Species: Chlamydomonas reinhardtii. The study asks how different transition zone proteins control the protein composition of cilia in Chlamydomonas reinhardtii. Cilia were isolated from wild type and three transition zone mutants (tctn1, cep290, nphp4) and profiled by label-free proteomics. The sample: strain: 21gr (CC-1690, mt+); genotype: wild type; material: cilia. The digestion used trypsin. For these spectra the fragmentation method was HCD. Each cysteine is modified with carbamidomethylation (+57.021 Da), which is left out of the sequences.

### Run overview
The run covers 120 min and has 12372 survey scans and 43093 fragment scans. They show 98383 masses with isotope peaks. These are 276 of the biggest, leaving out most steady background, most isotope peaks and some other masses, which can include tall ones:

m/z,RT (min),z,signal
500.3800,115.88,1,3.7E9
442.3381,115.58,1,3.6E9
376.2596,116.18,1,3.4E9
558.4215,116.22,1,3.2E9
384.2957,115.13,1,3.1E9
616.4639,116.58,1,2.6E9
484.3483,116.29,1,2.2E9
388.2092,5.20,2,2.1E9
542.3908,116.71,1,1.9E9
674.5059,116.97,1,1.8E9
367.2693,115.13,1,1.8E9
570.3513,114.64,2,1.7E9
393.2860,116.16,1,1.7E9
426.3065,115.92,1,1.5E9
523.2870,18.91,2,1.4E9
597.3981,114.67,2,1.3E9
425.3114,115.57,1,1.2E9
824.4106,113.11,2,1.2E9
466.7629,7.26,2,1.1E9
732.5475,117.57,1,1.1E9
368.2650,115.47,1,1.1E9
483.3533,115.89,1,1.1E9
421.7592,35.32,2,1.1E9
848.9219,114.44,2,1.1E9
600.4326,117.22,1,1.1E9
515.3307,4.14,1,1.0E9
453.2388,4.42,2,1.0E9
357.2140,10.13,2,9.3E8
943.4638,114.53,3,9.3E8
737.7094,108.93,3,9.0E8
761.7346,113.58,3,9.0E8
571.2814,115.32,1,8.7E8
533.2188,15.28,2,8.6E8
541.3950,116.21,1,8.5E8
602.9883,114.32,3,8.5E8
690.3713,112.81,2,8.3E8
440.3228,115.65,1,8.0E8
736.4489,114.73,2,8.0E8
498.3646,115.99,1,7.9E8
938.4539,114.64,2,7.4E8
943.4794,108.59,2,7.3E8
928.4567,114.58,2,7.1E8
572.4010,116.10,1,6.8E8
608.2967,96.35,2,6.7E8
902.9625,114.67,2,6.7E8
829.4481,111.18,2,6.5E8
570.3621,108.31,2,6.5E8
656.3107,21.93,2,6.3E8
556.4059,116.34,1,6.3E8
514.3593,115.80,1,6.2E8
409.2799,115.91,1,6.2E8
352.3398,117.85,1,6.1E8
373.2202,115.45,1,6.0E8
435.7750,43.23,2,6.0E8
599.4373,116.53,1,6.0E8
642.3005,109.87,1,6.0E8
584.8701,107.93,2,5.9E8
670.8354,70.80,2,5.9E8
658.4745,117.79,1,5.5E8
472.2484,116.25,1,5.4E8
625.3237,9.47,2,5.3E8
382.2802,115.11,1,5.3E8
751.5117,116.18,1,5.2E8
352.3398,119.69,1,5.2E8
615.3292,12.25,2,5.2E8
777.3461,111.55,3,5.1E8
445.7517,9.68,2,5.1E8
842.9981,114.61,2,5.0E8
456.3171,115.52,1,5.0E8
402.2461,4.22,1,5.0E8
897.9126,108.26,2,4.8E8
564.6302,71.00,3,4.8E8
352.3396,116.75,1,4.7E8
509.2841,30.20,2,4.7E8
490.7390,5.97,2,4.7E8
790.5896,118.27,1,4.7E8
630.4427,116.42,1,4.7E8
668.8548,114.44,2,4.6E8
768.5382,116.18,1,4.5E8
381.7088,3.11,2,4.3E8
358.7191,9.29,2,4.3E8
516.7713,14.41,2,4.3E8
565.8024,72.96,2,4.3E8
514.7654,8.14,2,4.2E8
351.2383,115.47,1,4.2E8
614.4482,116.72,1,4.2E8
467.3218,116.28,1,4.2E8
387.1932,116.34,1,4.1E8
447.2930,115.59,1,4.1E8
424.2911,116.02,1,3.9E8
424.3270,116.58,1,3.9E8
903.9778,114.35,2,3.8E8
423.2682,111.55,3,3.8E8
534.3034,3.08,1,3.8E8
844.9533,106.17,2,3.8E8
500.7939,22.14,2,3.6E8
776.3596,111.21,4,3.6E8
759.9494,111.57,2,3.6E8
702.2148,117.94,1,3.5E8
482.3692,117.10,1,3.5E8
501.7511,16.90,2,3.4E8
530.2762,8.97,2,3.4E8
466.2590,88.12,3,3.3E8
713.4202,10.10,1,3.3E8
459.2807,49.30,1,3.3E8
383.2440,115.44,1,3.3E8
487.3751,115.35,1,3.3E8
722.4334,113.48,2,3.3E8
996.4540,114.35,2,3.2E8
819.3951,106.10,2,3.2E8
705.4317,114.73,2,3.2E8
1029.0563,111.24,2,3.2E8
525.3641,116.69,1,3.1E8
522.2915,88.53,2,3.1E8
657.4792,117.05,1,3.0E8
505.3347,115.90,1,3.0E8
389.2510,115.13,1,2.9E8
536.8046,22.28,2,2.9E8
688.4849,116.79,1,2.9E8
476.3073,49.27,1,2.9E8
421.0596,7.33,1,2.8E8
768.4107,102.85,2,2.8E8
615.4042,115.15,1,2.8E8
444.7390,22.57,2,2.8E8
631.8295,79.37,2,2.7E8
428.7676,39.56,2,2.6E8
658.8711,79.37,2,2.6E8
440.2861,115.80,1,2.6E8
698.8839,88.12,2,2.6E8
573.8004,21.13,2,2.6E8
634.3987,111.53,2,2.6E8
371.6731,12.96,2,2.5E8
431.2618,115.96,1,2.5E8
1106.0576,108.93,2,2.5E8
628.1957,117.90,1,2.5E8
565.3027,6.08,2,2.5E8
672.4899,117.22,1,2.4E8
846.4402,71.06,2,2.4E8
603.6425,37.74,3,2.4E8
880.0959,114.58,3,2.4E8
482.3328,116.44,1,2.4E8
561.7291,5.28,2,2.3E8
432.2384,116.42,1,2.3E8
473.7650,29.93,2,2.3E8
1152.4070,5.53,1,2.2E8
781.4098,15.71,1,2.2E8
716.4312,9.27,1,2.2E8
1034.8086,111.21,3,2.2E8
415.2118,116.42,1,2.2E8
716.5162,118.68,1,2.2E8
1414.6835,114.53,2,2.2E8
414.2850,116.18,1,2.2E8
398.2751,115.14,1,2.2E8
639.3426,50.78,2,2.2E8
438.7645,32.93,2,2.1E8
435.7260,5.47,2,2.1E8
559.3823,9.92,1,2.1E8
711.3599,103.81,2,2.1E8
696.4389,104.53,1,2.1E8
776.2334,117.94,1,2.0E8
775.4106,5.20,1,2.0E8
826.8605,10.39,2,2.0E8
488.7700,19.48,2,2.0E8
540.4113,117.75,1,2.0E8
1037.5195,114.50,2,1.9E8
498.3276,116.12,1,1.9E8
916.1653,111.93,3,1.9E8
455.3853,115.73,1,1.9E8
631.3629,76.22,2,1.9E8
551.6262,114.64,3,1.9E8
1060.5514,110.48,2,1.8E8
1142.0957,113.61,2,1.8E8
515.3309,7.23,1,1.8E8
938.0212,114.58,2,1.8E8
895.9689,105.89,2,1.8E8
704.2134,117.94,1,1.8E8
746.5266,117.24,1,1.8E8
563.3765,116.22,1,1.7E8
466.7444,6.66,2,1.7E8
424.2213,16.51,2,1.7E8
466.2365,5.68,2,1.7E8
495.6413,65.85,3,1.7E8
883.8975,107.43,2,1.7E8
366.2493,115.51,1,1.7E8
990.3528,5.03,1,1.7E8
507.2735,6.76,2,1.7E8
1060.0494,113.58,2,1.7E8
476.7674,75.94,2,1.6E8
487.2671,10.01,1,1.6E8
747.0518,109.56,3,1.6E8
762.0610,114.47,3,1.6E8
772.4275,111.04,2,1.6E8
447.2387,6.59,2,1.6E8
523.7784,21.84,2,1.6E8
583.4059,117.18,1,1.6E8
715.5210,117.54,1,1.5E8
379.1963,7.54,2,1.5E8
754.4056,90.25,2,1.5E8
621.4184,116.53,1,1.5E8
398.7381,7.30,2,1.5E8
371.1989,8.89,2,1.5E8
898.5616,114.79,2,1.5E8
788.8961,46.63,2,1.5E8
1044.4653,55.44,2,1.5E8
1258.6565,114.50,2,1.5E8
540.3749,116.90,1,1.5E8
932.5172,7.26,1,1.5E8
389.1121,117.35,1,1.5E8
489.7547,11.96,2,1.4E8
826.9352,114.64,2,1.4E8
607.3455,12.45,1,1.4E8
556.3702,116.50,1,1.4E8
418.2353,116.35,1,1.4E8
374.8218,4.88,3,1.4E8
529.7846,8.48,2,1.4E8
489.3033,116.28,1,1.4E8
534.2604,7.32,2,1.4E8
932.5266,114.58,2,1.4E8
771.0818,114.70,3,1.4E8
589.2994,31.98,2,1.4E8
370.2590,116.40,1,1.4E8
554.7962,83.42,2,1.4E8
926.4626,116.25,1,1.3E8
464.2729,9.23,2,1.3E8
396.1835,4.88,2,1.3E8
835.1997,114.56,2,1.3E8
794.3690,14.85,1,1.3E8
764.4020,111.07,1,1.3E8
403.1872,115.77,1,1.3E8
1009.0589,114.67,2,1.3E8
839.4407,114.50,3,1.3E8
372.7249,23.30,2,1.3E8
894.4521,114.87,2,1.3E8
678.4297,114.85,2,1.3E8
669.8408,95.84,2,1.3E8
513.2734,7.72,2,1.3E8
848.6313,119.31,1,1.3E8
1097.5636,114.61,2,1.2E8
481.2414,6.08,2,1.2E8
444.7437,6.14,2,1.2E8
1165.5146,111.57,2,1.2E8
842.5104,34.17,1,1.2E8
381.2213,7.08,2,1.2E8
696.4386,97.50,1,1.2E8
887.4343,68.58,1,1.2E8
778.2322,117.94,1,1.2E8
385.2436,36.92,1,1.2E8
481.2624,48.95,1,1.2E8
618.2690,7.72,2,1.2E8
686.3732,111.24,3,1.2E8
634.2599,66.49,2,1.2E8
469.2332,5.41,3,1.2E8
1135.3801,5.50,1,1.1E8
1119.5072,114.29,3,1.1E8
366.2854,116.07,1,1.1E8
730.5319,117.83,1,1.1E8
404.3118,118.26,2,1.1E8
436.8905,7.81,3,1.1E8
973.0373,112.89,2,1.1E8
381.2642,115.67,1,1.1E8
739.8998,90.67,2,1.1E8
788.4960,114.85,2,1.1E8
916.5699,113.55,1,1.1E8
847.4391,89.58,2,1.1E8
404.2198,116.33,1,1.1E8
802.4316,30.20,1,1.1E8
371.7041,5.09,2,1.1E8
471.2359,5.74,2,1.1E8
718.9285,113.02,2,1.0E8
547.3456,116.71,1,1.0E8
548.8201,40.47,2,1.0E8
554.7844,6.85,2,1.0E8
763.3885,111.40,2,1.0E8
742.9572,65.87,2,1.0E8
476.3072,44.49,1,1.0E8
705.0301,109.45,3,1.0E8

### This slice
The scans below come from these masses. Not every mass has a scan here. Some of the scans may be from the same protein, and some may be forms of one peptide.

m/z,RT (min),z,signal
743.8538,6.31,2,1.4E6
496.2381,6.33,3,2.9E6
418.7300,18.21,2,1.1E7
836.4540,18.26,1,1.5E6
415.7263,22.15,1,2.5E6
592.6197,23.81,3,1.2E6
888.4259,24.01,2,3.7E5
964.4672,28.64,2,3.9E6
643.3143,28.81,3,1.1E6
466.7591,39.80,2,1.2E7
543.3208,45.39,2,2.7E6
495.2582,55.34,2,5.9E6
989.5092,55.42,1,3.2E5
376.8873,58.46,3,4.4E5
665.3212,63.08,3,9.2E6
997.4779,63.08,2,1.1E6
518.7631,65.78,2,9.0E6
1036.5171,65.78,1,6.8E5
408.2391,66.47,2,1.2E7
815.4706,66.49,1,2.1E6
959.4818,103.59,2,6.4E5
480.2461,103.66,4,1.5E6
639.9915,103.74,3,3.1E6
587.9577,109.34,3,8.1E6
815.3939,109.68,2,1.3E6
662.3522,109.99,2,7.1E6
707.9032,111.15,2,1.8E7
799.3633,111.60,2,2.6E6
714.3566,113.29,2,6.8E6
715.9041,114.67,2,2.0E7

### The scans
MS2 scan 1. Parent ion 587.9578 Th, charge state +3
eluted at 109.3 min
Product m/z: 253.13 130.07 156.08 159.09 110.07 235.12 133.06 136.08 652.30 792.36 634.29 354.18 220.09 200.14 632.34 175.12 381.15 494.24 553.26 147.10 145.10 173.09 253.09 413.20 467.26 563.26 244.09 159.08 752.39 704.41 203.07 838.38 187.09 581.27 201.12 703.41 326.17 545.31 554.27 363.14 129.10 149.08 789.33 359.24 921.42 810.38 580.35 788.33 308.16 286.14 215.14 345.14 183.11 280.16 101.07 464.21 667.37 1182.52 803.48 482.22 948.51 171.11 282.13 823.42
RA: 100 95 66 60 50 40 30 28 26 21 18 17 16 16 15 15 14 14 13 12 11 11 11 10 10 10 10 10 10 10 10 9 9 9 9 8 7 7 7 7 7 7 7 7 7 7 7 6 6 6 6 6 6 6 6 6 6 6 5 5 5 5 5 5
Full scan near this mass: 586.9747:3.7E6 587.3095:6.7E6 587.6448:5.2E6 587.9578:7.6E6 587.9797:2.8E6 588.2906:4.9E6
Sequence: HDQLSAWTAGDIITPH [99%]
From: Dynein alpha chain, flagellar outer arm (ODA11, Q39610)
What each peak is: {"y2": 253.13, "y1": 156.08, "W immonium": 159.09, "H immonium": 110.07, "y2-H2O": 235.12, "b6": 652.30, "b6-H2O": 634.29, "y3": 354.18, "b3": 381.15, "b4": 494.24, "internal TA-CO": 145.10, "internal TA": 173.09, "b2": 253.09, "y4": 467.26, "b5-H2O": 563.26, "internal DQ": 244.09, "internal SA": 159.08, "y7": 752.39, "b7": 838.38, "b5": 581.27, "internal LS": 201.12, "b3-H2O": 363.14, "b8-H2O": 921.42, "y5": 580.35, "internal GDI": 286.14, "internal IT": 215.14, "internal TAGD": 345.14, "internal LS-H2O": 183.11, "Q immonium": 101.07, "b11": 1182.52, "b5-H2O++": 282.13}

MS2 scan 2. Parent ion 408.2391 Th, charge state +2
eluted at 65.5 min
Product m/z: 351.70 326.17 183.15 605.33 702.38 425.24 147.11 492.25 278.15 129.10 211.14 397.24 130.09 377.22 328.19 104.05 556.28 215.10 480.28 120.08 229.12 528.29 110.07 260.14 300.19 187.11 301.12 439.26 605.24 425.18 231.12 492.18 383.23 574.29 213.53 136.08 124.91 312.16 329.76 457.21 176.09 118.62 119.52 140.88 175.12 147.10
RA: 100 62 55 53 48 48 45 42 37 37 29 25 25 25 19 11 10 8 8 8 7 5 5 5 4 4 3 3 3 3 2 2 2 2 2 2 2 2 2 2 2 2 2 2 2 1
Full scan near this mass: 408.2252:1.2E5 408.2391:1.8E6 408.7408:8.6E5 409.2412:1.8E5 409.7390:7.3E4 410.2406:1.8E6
Sequence: LPLDVMK [99%]
From: Dynein alpha chain, flagellar outer arm (ODA11, Q39610)
What each peak is: {"y6++": 351.70, "internal PLD": 326.17, "a2": 183.15, "y5": 605.33, "y6": 702.38, "internal PLDV": 425.24, "y1": 147.11, "y4": 492.25, "y2": 278.15, "y1-H2O": 129.10, "b2": 211.14, "y1-NH3": 130.09, "y3": 377.22, "internal LDV": 328.19, "M immonium": 104.05, "internal PLDVM": 556.28, "internal DV": 215.10, "internal LD": 229.12, "y2-H2O": 260.14, "internal DV-CO": 187.11, "b4": 439.26, "internal VM": 231.12}

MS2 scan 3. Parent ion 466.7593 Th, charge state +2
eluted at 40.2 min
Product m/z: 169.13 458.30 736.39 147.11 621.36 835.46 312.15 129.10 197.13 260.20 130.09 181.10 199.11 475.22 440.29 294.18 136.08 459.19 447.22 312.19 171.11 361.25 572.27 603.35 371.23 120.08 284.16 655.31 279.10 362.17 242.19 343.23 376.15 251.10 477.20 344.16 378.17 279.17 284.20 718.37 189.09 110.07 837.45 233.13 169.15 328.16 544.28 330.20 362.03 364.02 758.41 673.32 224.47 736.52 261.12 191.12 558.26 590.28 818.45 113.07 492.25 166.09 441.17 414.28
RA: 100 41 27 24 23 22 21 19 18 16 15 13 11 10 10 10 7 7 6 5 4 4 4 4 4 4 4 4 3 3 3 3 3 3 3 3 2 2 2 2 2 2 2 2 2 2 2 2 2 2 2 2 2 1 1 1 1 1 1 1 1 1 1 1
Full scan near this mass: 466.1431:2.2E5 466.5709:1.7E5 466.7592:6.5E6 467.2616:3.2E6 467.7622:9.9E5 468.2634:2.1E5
Sequence: PVDYPTLK [99%]
From: Dynein alpha chain, flagellar outer arm (ODA11, Q39610)
What each peak is: {"a2": 169.13, "y4": 458.30, "y6": 736.39, "y1": 147.11, "y5": 621.36, "y7": 835.46, "b3": 312.15, "y1-H2O": 129.10, "b2": 197.13, "y2": 260.20, "y1-NH3": 130.09, "internal PT-H2O": 181.10, "internal PT": 199.11, "b4": 475.22, "y4-H2O": 440.29, "internal PTL-H2O": 294.18, "Y immonium": 136.08, "a4": 447.22, "internal PTL": 312.19, "internal PT-CO": 171.11, "y3": 361.25, "b5": 572.27, "y5-H2O": 603.35, "a3": 284.16, "b6-H2O": 655.31, "internal DY": 279.10, "internal YPT": 362.17, "y2-H2O": 242.19, "y3-H2O": 343.23, "internal DYP": 376.15, "internal DY-CO": 251.10, "internal DYPT": 477.20, "internal YPT-H2O": 344.16, "internal VDY": 378.17, "internal YP-CO": 233.13, "a5": 544.28, "b6": 673.32, "internal YP": 261.12}

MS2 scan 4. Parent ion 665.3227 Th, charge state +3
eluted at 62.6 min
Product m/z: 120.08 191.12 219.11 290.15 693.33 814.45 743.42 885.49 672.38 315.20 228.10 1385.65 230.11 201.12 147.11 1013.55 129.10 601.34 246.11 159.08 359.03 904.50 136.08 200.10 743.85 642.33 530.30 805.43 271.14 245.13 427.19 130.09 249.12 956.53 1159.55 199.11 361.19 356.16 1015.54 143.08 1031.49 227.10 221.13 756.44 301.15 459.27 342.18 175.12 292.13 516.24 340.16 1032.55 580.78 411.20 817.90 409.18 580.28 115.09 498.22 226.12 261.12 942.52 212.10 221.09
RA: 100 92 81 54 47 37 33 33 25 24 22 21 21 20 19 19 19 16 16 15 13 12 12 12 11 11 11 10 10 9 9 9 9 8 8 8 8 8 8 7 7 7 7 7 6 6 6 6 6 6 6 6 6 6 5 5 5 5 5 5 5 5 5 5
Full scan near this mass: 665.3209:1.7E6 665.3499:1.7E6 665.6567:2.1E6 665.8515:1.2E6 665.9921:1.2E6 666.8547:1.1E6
Sequence: AFAAFTPEQCDRPSTPAK [99%]
From: Dynein alpha chain, flagellar outer arm (ODA11, Q39610)
What each peak is: {"F immonium": 120.08, "a2": 191.12, "b2": 219.11, "b3": 290.15, "y12++": 693.33, "y3": 315.20, "y12": 1385.65, "y2-NH3": 201.12, "y1": 147.11, "y1-H2O": 129.10, "y13++": 743.85, "y1-NH3": 130.09, "internal FT": 249.12, "y10": 1159.55, "internal TP": 199.11, "b4": 361.19, "internal AA": 143.08, "y9": 1031.49, "internal PE": 227.10, "internal FT-CO": 221.13, "y7": 756.44, "y10++ M+1": 580.78, "y10++": 580.28, "internal AA-CO": 115.09}

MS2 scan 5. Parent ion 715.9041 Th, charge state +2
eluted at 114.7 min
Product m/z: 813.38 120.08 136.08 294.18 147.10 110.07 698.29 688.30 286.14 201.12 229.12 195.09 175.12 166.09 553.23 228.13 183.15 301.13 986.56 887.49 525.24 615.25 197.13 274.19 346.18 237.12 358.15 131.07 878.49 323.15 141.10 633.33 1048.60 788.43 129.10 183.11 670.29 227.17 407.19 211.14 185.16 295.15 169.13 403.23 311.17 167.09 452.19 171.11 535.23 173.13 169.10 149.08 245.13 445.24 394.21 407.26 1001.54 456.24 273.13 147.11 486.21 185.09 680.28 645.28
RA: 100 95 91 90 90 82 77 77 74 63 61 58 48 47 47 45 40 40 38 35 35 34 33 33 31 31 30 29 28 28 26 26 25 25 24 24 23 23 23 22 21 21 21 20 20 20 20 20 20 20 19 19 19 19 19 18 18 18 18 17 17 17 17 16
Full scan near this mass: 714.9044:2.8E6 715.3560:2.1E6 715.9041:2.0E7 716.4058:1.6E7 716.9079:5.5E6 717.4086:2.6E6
Sequence: TPFVVVALQEATR [90%]
From: Dynein alpha chain, flagellar outer arm (ODA11, Q39610)
What each peak is: {"F immonium": 120.08, "y1": 175.12, "y9": 986.56, "y8": 887.49, "b3": 346.18, "y7": 788.43, "a2": 171.11, "b4": 445.24}

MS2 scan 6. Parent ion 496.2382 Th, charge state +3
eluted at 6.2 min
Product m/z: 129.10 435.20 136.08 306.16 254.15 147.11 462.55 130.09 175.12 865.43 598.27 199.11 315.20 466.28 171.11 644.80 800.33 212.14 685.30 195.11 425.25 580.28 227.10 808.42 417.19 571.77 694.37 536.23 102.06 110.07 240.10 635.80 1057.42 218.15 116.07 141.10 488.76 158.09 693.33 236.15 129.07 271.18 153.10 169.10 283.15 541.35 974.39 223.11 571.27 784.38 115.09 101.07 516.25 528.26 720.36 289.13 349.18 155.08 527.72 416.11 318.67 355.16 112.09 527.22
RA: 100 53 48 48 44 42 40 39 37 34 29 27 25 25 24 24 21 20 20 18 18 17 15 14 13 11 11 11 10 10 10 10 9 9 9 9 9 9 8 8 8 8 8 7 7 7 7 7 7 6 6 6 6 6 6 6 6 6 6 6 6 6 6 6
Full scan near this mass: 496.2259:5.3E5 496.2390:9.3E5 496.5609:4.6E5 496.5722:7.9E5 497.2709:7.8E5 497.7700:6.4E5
Against scan 4, the neutral mass is about 507.25 Da lighter. Shared peaks include that scan's y1, y3, y10++ and y12++.
Sequence: TPEQCDRPSTPAK [99%]
From: Dynein alpha chain, flagellar outer arm (ODA11, Q39610)
What each peak is: {"y1-H2O": 129.10, "y1": 147.11, "y12+++": 462.55, "y1-NH3": 130.09, "b2": 199.11, "y3": 315.20, "a2": 171.11, "y11++": 644.80, "y10++": 580.28, "y10-NH3++": 571.77, "b9++": 536.23, "E immonium": 102.06, "y11-H2O++": 635.80, "y2": 218.15, "y12++": 693.33, "y10-H2O++": 571.27, "Q immonium": 101.07, "y9++": 516.25, "b9-H2O++ M+1": 527.72, "internal PEQ": 355.16, "R-NH3 immonium": 112.09, "b9-H2O++": 527.22}

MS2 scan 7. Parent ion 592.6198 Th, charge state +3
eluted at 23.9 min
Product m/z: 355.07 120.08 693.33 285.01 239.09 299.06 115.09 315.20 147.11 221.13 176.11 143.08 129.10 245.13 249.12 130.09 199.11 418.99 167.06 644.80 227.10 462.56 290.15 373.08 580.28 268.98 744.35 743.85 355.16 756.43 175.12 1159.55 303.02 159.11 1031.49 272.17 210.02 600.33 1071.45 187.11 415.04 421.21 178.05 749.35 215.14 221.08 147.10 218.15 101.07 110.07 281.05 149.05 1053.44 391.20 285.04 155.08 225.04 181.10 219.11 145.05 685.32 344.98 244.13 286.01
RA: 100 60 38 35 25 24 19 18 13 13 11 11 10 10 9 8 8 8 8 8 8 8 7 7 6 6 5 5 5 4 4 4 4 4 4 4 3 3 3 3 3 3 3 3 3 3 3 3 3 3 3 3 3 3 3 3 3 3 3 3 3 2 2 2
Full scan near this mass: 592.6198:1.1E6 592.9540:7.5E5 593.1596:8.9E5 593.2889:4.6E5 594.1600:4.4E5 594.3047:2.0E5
Relative to scan 4, the neutral mass is about 218.11 Da lighter. Recurring here: that scan's y1, y3, y7, y9, y10, y10++, y12++ and y13++. Moved by the same mass: scan 4's b4 to 143.08 (b2 here).
Sequence: AAFTPEQCDRPSTPAK [99%]
From: Dynein alpha chain, flagellar outer arm (ODA11, Q39610)
What each peak is: {"F immonium": 120.08, "y12++": 693.33, "a2": 115.09, "y3": 315.20, "y1": 147.11, "b2": 143.08, "y1-H2O": 129.10, "y1-NH3": 130.09, "y11++": 644.80, "b3": 290.15, "y10++": 580.28, "y13++ M+1": 744.35, "y13++": 743.85, "internal PEQ": 355.16, "y7": 756.43, "y10": 1159.55, "y9": 1031.49, "y6": 600.33, "y2": 218.15, "Q immonium": 101.07, "b4": 391.20}

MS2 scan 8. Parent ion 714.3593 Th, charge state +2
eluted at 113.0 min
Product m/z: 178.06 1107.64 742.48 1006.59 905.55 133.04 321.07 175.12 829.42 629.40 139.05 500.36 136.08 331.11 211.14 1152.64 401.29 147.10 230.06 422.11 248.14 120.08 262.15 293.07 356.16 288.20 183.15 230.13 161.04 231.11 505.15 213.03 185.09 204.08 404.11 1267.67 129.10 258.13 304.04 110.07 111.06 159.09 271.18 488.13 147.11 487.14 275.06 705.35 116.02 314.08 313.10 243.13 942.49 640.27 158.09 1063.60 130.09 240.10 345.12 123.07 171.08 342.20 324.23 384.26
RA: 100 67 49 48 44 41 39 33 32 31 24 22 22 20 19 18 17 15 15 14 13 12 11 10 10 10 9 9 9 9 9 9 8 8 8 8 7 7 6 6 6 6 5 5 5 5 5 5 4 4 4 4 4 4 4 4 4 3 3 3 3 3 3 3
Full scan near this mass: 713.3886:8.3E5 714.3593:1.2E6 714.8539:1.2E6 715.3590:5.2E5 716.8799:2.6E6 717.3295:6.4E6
Sequence: CCTTYLEVLIR [99%]
From: Dynein alpha chain, flagellar outer arm (ODA11, Q39610)
What each peak is: {"y9": 1107.64, "y6": 742.48, "y8": 1006.59, "y7": 905.55, "a1": 133.04, "b2": 321.07, "y1": 175.12, "y5": 629.40, "y4": 500.36, "Y immonium": 136.08, "y3": 401.29, "b3": 422.11, "a2": 293.07, "y2": 288.20, "b4-H2O": 505.15, "b3-H2O": 404.11, "y10": 1267.67, "y2-NH3": 271.18, "parent-H2O++": 705.35, "internal LE": 243.13, "y1-NH3": 158.09, "internal LEV": 342.20, "y3-NH3": 384.26}

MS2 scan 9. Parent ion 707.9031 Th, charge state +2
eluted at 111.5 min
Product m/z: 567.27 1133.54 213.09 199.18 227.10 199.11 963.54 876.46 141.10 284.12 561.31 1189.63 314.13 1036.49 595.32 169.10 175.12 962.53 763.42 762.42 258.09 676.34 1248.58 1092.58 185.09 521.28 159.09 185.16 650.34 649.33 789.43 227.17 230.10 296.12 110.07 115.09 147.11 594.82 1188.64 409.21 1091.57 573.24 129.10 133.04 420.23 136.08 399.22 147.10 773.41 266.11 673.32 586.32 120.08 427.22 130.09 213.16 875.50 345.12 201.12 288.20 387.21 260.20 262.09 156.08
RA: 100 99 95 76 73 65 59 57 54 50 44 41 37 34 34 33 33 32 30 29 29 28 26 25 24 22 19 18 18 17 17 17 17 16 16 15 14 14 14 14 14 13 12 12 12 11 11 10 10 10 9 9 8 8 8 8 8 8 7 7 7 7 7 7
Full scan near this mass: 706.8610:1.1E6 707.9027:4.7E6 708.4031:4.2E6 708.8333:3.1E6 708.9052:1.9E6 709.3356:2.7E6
Sequence: IIPESILQTCIK [99%]
From: Dynein alpha chain, flagellar outer arm (ODA11, Q39610)
What each peak is: {"a2": 199.18, "y8": 962.53, "y6": 762.42, "y4": 521.28, "y5": 649.33, "b2": 227.17, "y1": 147.11, "y10++": 594.82, "y10": 1188.64, "y9": 1091.57, "y1-H2O": 129.10, "C(cam) immonium": 133.04, "y3": 420.23, "y1-NH3": 130.09, "y7": 875.50, "y2": 260.20}

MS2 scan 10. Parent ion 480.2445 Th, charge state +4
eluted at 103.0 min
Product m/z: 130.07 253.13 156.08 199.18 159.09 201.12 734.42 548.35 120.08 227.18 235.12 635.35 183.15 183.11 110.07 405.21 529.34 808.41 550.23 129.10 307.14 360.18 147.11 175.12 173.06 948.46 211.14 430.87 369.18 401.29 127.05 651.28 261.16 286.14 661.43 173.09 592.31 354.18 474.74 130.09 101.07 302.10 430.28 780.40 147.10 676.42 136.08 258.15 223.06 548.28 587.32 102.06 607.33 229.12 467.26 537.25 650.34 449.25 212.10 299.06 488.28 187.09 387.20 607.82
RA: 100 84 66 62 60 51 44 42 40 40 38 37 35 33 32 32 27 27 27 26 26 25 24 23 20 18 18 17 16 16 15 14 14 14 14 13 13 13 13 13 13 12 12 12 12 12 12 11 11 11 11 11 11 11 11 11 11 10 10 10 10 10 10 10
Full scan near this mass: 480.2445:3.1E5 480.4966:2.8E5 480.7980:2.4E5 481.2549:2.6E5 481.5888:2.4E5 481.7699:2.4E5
Compared with scan 1, this peptide measures about 156.10 Da heavier. Shared peaks include that scan's y1, y2, y3 and y4. Moved by the same mass: that scan's b3 to 537.25 (b4 here), b4 to 650.34 (b5 here), b6 to 808.41 (b7 here).
Sequence: RHDQLSAWTAGDIITPH [99%]
From: Dynein alpha chain, flagellar outer arm (ODA11, Q39610)
What each peak is: {"y2": 253.13, "y1": 156.08, "W immonium": 159.09, "y2-H2O": 235.12, "H immonium": 110.07, "b7": 808.41, "b6-H2O++": 360.18, "b6++": 369.18, "internal GDI": 286.14, "y3": 354.18, "Q immonium": 101.07, "b9++": 548.28, "y4": 467.26, "b4": 537.25, "b5": 650.34, "y4-H2O": 449.25}

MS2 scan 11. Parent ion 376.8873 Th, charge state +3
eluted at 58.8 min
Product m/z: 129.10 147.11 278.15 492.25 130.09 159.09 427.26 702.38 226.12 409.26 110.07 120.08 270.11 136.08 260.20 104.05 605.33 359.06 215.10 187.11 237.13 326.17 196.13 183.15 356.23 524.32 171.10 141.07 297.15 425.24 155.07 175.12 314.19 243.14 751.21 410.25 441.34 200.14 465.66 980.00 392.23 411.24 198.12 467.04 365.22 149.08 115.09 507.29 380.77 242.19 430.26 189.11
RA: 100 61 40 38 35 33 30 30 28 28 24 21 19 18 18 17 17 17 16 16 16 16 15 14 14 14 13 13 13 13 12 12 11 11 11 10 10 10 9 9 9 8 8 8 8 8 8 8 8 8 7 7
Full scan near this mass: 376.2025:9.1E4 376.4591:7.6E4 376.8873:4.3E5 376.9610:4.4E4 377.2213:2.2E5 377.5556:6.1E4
Relative to scan 2, the neutral mass is about 313.18 Da heavier. The peaks in common include scan 2's y1, y2, y4, y5 and y6. Moved by the same mass: scan 2's b2 to 524.32 (b5 here).
Sequence: ANKLPLDVMK [98%]
From: Dynein alpha chain, flagellar outer arm (ODA11, Q39610)
What each peak is: {"y1-H2O": 129.10, "y1": 147.11, "y2": 278.15, "y4": 492.25, "y1-NH3": 130.09, "b4": 427.26, "y6": 702.38, "b4-H2O": 409.26, "M immonium": 104.05, "y5": 605.33, "internal PLD": 326.17, "internal NKL": 356.23, "b5": 524.32, "b3-NH3": 297.15, "internal PLDV": 425.24, "b3": 314.19, "b3-NH3++": 149.08, "b5-NH3": 507.29}

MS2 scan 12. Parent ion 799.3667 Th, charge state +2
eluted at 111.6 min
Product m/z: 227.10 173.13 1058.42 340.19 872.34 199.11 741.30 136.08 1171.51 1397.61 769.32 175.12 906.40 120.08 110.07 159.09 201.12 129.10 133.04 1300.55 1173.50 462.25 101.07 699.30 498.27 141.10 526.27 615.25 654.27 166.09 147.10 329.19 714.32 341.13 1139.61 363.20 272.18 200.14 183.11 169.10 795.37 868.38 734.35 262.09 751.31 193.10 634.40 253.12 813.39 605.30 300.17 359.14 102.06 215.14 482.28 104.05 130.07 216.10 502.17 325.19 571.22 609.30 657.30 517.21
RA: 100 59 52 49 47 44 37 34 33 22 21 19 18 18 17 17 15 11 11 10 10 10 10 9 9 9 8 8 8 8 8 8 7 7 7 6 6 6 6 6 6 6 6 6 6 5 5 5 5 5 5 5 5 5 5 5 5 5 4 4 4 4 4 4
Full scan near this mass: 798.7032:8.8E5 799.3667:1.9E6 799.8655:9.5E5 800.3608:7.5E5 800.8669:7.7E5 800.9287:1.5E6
Sequence: TVPELWMSCMSTR [99%]
From: Dynein alpha chain, flagellar outer arm (ODA11, Q39610)
What each peak is: {"a2": 173.13, "y8": 1058.42, "internal PEL": 340.19, "y7": 872.34, "y6": 741.30, "y9": 1171.51, "y11": 1397.61, "y1": 175.12, "W immonium": 159.09, "b2": 201.12, "C(cam) immonium": 133.04, "y10": 1300.55, "y11++": 699.30, "internal PELW": 526.27, "y5": 654.27, "y3": 363.20, "b2-H2O": 183.11, "E immonium": 102.06, "M immonium": 104.05, "internal PELWM": 657.30}

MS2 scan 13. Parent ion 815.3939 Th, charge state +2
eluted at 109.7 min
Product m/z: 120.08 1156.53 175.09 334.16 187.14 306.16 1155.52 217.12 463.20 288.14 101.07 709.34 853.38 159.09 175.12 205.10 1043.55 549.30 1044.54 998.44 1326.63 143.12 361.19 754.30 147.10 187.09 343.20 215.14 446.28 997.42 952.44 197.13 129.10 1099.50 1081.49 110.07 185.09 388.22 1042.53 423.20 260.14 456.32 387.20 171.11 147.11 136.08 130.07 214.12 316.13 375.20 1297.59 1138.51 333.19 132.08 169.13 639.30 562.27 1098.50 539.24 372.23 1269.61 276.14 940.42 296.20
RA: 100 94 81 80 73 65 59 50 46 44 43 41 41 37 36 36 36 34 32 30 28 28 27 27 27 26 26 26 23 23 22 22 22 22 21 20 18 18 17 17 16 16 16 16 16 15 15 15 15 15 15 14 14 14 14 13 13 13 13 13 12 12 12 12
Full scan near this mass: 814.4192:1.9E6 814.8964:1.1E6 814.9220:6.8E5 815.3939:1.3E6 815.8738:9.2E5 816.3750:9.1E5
Sequence: FGVGIGTGSGSGLGFCR as its M+1 isotope [90%]
From: Dynein alpha chain, flagellar outer arm (ODA11, Q39610)
What each peak is: {"F immonium": 120.08, "y12 M+1": 1156.53, "y12": 1155.52, "y6": 709.34, "y1": 175.12, "b2": 205.10, "b4": 361.19, "b2-H2O": 187.09, "y11 M+1": 1099.50, "y11-NH3": 1081.49, "internal GVG": 214.12, "internal GLGF": 375.20, "y12-NH3": 1138.51, "a4": 333.19, "y11": 1098.50, "y4": 539.24, "y9": 940.42}

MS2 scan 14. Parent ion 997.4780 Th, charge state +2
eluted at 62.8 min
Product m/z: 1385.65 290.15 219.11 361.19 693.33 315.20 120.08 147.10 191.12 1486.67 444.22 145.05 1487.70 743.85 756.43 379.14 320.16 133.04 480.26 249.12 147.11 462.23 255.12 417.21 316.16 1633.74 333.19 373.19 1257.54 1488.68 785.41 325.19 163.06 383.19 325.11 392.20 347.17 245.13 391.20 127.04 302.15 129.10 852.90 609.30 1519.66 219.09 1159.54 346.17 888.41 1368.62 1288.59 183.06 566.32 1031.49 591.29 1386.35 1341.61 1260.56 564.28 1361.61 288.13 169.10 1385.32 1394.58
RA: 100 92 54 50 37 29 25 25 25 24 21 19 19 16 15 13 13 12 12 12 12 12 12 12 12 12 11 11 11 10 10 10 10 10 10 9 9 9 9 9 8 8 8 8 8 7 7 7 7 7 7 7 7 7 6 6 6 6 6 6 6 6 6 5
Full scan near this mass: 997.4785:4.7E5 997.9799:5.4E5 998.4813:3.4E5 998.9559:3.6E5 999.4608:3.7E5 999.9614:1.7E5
The same neutral mass as scan 4, in a different charge state and at about the same time. Recurring here: that scan's y1, y3, y7, y9, y10, y12, y12++ and y13++.
Sequence: AFAAFTPEQCDRPSTPAK [99%]
From: Dynein alpha chain, flagellar outer arm (ODA11, Q39610)
What each peak is: {"y12": 1385.65, "b3": 290.15, "b2": 219.11, "b4": 361.19, "y12++": 693.33, "y3": 315.20, "F immonium": 120.08, "a2": 191.12, "y13": 1486.67, "y13++": 743.85, "y7": 756.43, "internal AFT": 320.16, "C(cam) immonium": 133.04, "internal FT": 249.12, "y1": 147.11, "internal AFTP": 417.21, "y14": 1633.74, "a4": 333.19, "internal PSTP": 383.19, "internal AAFT": 391.20, "internal AFT-H2O": 302.15, "y1-H2O": 129.10, "y15++": 852.90, "b6": 609.30, "y10": 1159.54, "internal FTP": 346.17, "y16++": 888.41, "y12-NH3": 1368.62, "y11": 1288.59, "y9": 1031.49, "b6-H2O": 591.29, "internal PA": 169.10}

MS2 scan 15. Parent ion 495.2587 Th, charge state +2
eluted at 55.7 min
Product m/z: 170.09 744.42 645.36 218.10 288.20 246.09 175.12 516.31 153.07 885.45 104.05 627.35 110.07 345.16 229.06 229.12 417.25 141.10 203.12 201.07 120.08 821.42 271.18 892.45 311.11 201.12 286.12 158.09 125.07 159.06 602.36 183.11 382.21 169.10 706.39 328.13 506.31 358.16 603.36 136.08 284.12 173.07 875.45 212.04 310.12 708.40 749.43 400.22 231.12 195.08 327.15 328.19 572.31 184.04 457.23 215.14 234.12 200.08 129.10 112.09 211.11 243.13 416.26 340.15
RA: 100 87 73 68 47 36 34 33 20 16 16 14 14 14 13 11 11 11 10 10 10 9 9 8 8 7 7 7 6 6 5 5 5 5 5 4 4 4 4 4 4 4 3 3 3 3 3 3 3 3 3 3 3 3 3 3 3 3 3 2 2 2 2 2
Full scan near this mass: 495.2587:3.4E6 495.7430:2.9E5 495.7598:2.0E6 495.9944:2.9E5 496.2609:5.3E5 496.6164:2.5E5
Sequence: NMVEVELR [99%]
From: Dynein alpha chain, flagellar outer arm (ODA11, Q39610)
What each peak is: {"y6": 744.42, "y5": 645.36, "a2": 218.10, "y2": 288.20, "b2": 246.09, "y1": 175.12, "y4": 516.31, "M immonium": 104.05, "y5-H2O": 627.35, "b3": 345.16, "b2-NH3": 229.06, "internal VE": 229.12, "y3": 417.25, "internal MV-CO": 203.12, "y2-NH3": 271.18, "internal VE-CO": 201.12, "y1-NH3": 158.09, "b3-NH3": 328.13, "internal EVE": 358.16, "y3-NH3": 400.22, "internal MV": 231.12, "b3-H2O": 327.15, "internal VEV": 328.19, "internal VEVE": 457.23, "internal EL-CO": 215.14, "R-NH3 immonium": 112.09, "internal VE-H2O": 211.11, "internal EL": 243.13, "internal EVE-H2O": 340.15}

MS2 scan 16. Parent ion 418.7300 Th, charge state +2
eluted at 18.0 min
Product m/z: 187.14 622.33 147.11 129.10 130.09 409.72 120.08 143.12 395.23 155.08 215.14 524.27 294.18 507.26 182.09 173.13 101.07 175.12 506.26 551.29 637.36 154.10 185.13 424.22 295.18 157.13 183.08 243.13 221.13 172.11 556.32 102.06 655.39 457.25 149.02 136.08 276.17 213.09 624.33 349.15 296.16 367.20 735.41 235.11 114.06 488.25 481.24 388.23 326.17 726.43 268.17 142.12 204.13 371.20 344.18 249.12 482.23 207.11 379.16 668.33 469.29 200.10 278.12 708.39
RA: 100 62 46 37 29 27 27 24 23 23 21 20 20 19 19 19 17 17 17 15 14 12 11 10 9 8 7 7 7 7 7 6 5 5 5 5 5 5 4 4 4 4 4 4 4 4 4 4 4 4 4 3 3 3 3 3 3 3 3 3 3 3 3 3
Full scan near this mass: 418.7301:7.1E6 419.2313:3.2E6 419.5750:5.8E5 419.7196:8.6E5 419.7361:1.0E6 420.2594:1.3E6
Sequence: QALETFK [99%]
From: Dynein alpha chain, flagellar outer arm (ODA11, Q39610)
What each peak is: {"y1": 147.11, "y1-H2O": 129.10, "y1-NH3": 130.09, "parent-H2O++": 409.72, "F immonium": 120.08, "y3": 395.23, "y4": 524.27, "y2": 294.18, "b2-H2O": 182.09, "a1": 101.07, "y4-H2O": 506.26, "y5": 637.36, "b4-H2O": 424.22, "b3-H2O": 295.18, "b2-NH3": 183.08, "a2": 172.11, "E immonium": 102.06, "y2-H2O": 276.17, "b3-NH3": 296.16, "internal LET-H2O": 326.17, "internal LET": 344.18, "b2": 200.10, "y6": 708.39}

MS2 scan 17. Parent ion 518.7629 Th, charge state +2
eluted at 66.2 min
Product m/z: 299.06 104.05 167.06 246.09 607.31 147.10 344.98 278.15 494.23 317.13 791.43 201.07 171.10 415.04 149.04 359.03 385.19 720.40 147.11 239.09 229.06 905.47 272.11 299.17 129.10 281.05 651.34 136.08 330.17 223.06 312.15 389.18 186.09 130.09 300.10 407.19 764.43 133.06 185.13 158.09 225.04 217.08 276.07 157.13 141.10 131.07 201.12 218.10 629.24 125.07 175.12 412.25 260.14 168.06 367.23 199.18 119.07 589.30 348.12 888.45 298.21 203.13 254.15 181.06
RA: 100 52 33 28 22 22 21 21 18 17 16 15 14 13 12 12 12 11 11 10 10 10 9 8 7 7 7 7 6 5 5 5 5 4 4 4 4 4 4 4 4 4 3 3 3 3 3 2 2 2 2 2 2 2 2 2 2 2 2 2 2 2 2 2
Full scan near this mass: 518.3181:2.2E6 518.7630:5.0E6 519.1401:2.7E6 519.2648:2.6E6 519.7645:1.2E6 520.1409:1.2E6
Sequence: MNALLSEMK [99%]
From: Dynein alpha chain, flagellar outer arm (ODA11, Q39610)
What each peak is: {"M immonium": 104.05, "b2": 246.09, "y5": 607.31, "y2": 278.15, "y4": 494.23, "b3": 317.13, "y7": 791.43, "y6": 720.40, "y1": 147.11, "b2-NH3": 229.06, "y8": 905.47, "internal NAL": 299.17, "y1-H2O": 129.10, "internal LSE": 330.17, "internal LSE-H2O": 312.15, "y3-H2O": 389.18, "y1-NH3": 130.09, "b3-NH3": 300.10, "y3": 407.19, "a2": 218.10, "internal NALL": 412.25, "y2-H2O": 260.14, "y5-H2O": 589.30, "internal SEM": 348.12, "y8-NH3": 888.45, "internal ALL": 298.21}

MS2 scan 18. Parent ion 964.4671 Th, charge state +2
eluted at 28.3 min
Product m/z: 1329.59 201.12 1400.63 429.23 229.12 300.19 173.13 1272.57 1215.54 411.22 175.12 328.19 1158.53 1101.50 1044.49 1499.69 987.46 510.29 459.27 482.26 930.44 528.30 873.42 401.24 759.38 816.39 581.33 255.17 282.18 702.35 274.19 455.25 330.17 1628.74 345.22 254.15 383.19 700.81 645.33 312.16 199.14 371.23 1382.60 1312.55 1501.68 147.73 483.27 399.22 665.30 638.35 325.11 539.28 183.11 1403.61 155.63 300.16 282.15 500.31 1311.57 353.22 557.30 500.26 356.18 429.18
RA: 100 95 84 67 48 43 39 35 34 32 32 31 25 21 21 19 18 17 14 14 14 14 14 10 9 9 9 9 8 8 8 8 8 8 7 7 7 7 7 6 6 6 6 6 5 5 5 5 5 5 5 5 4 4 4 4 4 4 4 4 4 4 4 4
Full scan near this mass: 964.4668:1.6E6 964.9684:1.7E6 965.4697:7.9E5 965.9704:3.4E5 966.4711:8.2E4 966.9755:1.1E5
Sequence: TVVEVAGGGGGGGGGGGGGENAVR [99%]
From: Dynein alpha chain, flagellar outer arm (ODA11, Q39610)
What each peak is: {"y18": 1329.59, "b2": 201.12, "y19": 1400.63, "b4": 429.23, "internal VE": 229.12, "b3": 300.19, "a2": 173.13, "y17": 1272.57, "y16": 1215.54, "b4-H2O": 411.22, "y1": 175.12, "internal VVE": 328.19, "y15": 1158.53, "y14": 1101.50, "y13": 1044.49, "y20": 1499.69, "y12": 987.46, "b5-H2O": 510.29, "y4": 459.27, "y11": 930.44, "b5": 528.30, "y10": 873.42, "y8": 759.38, "y9": 816.39, "b6-H2O": 581.33, "b3-H2O": 282.18, "y7": 702.35, "y2": 274.19, "y21": 1628.74, "y3": 345.22, "y19++": 700.81, "y6": 645.33, "internal VV": 199.14, "y18-NH3": 1312.55, "internal VEVA": 399.22, "y18++": 665.30, "b7-H2O": 638.35, "b2-H2O": 183.11, "internal EVA": 300.16, "internal EVA-H2O": 282.15, "y18-H2O": 1311.57}

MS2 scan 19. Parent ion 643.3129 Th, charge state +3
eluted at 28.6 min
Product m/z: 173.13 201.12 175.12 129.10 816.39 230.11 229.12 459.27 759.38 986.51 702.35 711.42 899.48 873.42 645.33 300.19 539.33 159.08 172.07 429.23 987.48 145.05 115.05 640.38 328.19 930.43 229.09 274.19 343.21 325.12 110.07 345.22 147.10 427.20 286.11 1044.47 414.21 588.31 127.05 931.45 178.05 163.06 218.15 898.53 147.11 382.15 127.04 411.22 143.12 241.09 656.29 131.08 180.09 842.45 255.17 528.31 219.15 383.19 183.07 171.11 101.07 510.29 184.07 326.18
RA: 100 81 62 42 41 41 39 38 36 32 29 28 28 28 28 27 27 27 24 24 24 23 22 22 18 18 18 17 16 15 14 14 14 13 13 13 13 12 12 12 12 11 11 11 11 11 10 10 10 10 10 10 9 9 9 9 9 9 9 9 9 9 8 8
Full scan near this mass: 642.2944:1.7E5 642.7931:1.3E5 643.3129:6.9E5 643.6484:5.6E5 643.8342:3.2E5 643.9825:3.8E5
The same neutral mass as scan 18, in a different charge state and at about the same time. The peaks in common include scan 18's y4, y6, y7, y8, y9, y10, y11 and y13.
Sequence: TVVEVAGGGGGGGGGGGGGENAVR [99%]
From: Dynein alpha chain, flagellar outer arm (ODA11, Q39610)
What each peak is: {"a2": 173.13, "b2": 201.12, "y1": 175.12, "y9": 816.39, "internal VE": 229.12, "y4": 459.27, "y8": 759.38, "y7": 702.35, "y10": 873.42, "y6": 645.33, "b3": 300.19, "internal GGG": 172.07, "b4": 429.23, "internal GG": 115.05, "internal VVE": 328.19, "y11": 930.43, "internal GGGG": 229.09, "y2": 274.19, "y3": 345.22, "y13": 1044.47, "y5": 588.31, "b4-H2O": 411.22, "internal VA-CO": 143.12, "y18-H2O++": 656.29, "b5": 528.31, "internal VA": 171.11, "b5-H2O": 510.29}

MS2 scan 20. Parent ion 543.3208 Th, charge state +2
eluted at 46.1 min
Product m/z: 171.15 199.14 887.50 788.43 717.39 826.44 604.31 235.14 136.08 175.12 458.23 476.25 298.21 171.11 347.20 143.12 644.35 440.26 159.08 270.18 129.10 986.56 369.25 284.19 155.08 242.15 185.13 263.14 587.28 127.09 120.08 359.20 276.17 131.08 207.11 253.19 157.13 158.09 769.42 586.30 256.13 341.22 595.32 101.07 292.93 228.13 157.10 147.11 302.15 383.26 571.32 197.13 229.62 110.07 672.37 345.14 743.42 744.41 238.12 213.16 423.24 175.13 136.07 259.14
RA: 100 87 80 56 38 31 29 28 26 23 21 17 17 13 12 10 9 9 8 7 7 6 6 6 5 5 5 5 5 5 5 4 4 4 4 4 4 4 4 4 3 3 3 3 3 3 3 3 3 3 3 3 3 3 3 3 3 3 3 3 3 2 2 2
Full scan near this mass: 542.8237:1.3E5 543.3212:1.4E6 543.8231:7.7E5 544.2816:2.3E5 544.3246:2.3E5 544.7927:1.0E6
Relative to scan 5, this peptide measures about 345.17 Da lighter. Recurring here: that scan's y1, y7, y8 and y9.
Sequence: VVVALQEATR [99%]
From: Dynein alpha chain, flagellar outer arm (ODA11, Q39610)
What each peak is: {"a2": 171.15, "b2": 199.14, "y8": 887.50, "y7": 788.43, "y6": 717.39, "y5": 604.31, "y1": 175.12, "y4-H2O": 458.23, "y4": 476.25, "b3": 298.21, "internal VA": 171.11, "y3": 347.20, "internal VA-CO": 143.12, "internal VVA": 270.18, "y9": 986.56, "b4": 369.25, "internal VAL": 284.19, "internal LQ": 242.15, "internal AL": 185.13, "y5-NH3": 587.28, "y6++": 359.20, "y2": 276.17, "internal AL-CO": 157.13, "y1-NH3": 158.09, "y5-H2O": 586.30, "Q immonium": 101.07, "internal VVAL": 383.26, "y2-NH3": 259.14}

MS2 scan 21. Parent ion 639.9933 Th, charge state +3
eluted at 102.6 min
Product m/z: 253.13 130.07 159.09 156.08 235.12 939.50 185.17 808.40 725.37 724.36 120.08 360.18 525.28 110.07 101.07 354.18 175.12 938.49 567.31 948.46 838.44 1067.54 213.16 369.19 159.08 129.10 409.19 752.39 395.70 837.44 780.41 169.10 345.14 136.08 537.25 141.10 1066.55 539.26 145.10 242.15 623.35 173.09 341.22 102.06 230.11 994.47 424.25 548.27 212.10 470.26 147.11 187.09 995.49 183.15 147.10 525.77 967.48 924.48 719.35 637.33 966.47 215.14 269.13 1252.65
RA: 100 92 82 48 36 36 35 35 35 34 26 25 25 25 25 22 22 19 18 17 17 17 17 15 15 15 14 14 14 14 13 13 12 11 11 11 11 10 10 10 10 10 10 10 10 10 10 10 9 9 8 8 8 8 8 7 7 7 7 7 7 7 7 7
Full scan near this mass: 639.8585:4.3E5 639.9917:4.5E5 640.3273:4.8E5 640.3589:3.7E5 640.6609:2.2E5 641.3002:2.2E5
The same neutral mass as scan 10, in a different charge state and at about the same time. Recurring here: scan 10's b4, b6++, b7, b9++, y1, y2 and y3.
Sequence: RHDQLSAWTAGDIITPH [99%]
From: Dynein alpha chain, flagellar outer arm (ODA11, Q39610)
What each peak is: {"y2": 253.13, "W immonium": 159.09, "y1": 156.08, "y2-H2O": 235.12, "b7": 808.40, "b6-H2O++": 360.18, "H immonium": 110.07, "Q immonium": 101.07, "y3": 354.18, "b6++": 369.19, "b3": 409.19, "y7": 752.39, "b7-H2O++": 395.70, "a7": 780.41, "internal TAGD": 345.14, "b4": 537.25, "b9-H2O++": 539.26, "internal TAG": 230.11, "b9++": 548.27, "internal TAG-H2O": 212.10, "y9": 924.48, "b6-H2O": 719.35, "b4++": 269.13}

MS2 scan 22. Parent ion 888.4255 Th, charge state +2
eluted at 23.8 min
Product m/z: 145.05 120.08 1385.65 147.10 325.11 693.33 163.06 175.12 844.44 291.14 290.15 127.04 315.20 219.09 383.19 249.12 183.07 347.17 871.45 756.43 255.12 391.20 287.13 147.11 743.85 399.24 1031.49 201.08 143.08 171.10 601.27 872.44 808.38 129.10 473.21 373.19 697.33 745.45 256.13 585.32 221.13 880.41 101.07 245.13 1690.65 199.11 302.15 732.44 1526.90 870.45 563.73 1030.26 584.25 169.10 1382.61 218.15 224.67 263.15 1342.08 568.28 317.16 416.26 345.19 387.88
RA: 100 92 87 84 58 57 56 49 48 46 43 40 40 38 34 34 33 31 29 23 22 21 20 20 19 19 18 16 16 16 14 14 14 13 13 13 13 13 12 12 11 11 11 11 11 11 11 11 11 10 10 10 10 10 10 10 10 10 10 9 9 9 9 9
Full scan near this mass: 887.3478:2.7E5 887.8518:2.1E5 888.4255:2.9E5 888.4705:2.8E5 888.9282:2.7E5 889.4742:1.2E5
The same neutral mass as scan 7, at another charge and at about the same time. Shared peaks include scan 7's b4, y1, y2, y3, y7, y9, y12++ and y13++.
Sequence: AAFTPEQCDRPSTPAK [99%]
From: Dynein alpha chain, flagellar outer arm (ODA11, Q39610)
What each peak is: {"F immonium": 120.08, "y12": 1385.65, "y12++": 693.33, "b3": 290.15, "y3": 315.20, "internal PSTP": 383.19, "y8": 871.45, "y7": 756.43, "b4": 391.20, "y1": 147.11, "y13++": 743.85, "y9": 1031.49, "b2": 143.08, "y14-H2O++": 808.38, "y1-H2O": 129.10, "b4-H2O": 373.19, "Q immonium": 101.07, "y2": 218.15, "y4": 416.26}

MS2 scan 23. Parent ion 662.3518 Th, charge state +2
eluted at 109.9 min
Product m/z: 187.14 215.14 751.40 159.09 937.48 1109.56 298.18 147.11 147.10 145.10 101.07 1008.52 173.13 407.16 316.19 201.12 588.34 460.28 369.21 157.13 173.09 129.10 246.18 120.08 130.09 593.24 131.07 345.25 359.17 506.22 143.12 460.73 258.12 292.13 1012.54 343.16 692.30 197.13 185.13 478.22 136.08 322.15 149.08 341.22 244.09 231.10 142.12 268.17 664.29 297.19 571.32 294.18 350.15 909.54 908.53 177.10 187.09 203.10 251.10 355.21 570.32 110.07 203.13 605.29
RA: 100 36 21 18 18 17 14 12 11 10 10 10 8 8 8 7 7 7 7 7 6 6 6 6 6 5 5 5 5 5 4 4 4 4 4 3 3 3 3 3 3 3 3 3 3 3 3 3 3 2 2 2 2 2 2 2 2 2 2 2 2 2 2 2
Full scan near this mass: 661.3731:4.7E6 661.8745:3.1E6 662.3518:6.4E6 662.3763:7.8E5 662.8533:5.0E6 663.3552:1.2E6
Sequence: TLTAWYQDVVK [99%]
From: Dynein alpha chain, flagellar outer arm (ODA11, Q39610)
What each peak is: {"a2": 187.14, "b2": 215.14, "y6": 751.40, "W immonium": 159.09, "y7": 937.48, "y9": 1109.56, "b3-H2O": 298.18, "y1": 147.11, "internal TA-CO": 145.10, "Q immonium": 101.07, "y8": 1008.52, "internal YQD": 407.16, "b3": 316.19, "y5": 588.34, "y4": 460.28, "b4-H2O": 369.21, "internal TA": 173.09, "y1-H2O": 129.10, "y2": 246.18, "y1-NH3": 130.09, "internal WYQD": 593.24, "y3": 345.25, "internal TAW": 359.17, "internal YQDV": 506.22, "y7-NH3++": 460.73, "internal AW": 258.12, "internal YQ": 292.13, "internal QDV": 343.16, "b2-H2O": 197.13, "Y immonium": 136.08, "internal WY-CO": 322.15, "internal QD": 244.09, "internal WY": 350.15, "y5-H2O": 570.32}

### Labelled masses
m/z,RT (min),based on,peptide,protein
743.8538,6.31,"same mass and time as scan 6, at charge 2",TPEQCDRPSTPAK,ODA11
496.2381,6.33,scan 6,TPEQCDRPSTPAK,ODA11
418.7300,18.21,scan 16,QALETFK,ODA11
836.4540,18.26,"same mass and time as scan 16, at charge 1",QALETFK,ODA11
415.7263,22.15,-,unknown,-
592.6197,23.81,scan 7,AAFTPEQCDRPSTPAK,ODA11
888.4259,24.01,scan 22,AAFTPEQCDRPSTPAK,ODA11
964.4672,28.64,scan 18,TVVEVAGGGGGGGGGGGGGENAVR,ODA11
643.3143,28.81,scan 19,TVVEVAGGGGGGGGGGGGGENAVR,ODA11
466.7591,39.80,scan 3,PVDYPTLK,ODA11
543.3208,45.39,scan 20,VVVALQEATR,ODA11
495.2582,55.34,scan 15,NMVEVELR,ODA11
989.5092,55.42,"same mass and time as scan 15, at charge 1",NMVEVELR,ODA11
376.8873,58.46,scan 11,ANKLPLDVMK,ODA11
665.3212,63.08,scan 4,AFAAFTPEQCDRPSTPAK,ODA11
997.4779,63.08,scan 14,AFAAFTPEQCDRPSTPAK,ODA11
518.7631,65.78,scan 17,MNALLSEMK,ODA11
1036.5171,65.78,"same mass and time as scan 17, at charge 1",MNALLSEMK,ODA11
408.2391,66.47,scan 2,LPLDVMK,ODA11
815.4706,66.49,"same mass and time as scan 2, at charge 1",LPLDVMK,ODA11
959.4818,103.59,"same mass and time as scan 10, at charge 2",RHDQLSAWTAGDIITPH,ODA11
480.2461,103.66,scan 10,RHDQLSAWTAGDIITPH,ODA11
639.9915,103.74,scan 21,RHDQLSAWTAGDIITPH,ODA11
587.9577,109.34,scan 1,HDQLSAWTAGDIITPH,ODA11
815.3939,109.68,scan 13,FGVGIGTGSGSGLGFCR as its M+1 isotope,ODA11
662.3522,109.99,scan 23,TLTAWYQDVVK,ODA11
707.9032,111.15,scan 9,IIPESILQTCIK,ODA11
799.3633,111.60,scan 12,TVPELWMSCMSTR,ODA11
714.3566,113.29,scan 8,CCTTYLEVLIR,ODA11
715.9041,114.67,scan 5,TPFVVVALQEATR,ODA11

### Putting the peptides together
- Scans 1, 2, 3, 4, 5, 6, 7, 8, 9, 10, 11, 12, 13, 14, 15, 16, 17, 18, 19, 20, 21, 22 and 23: 19 peptides of Dynein alpha chain, flagellar outer arm (ODA11, Q39610). These scans cover residues 3980-3991, 4007-4024, 4048-4064, 4116-4126, 4157-4164, 4200-4230, 4238-4245, 4250-4271, 4302-4314, 4320-4347 and 4371-4380 of its 4499 residues.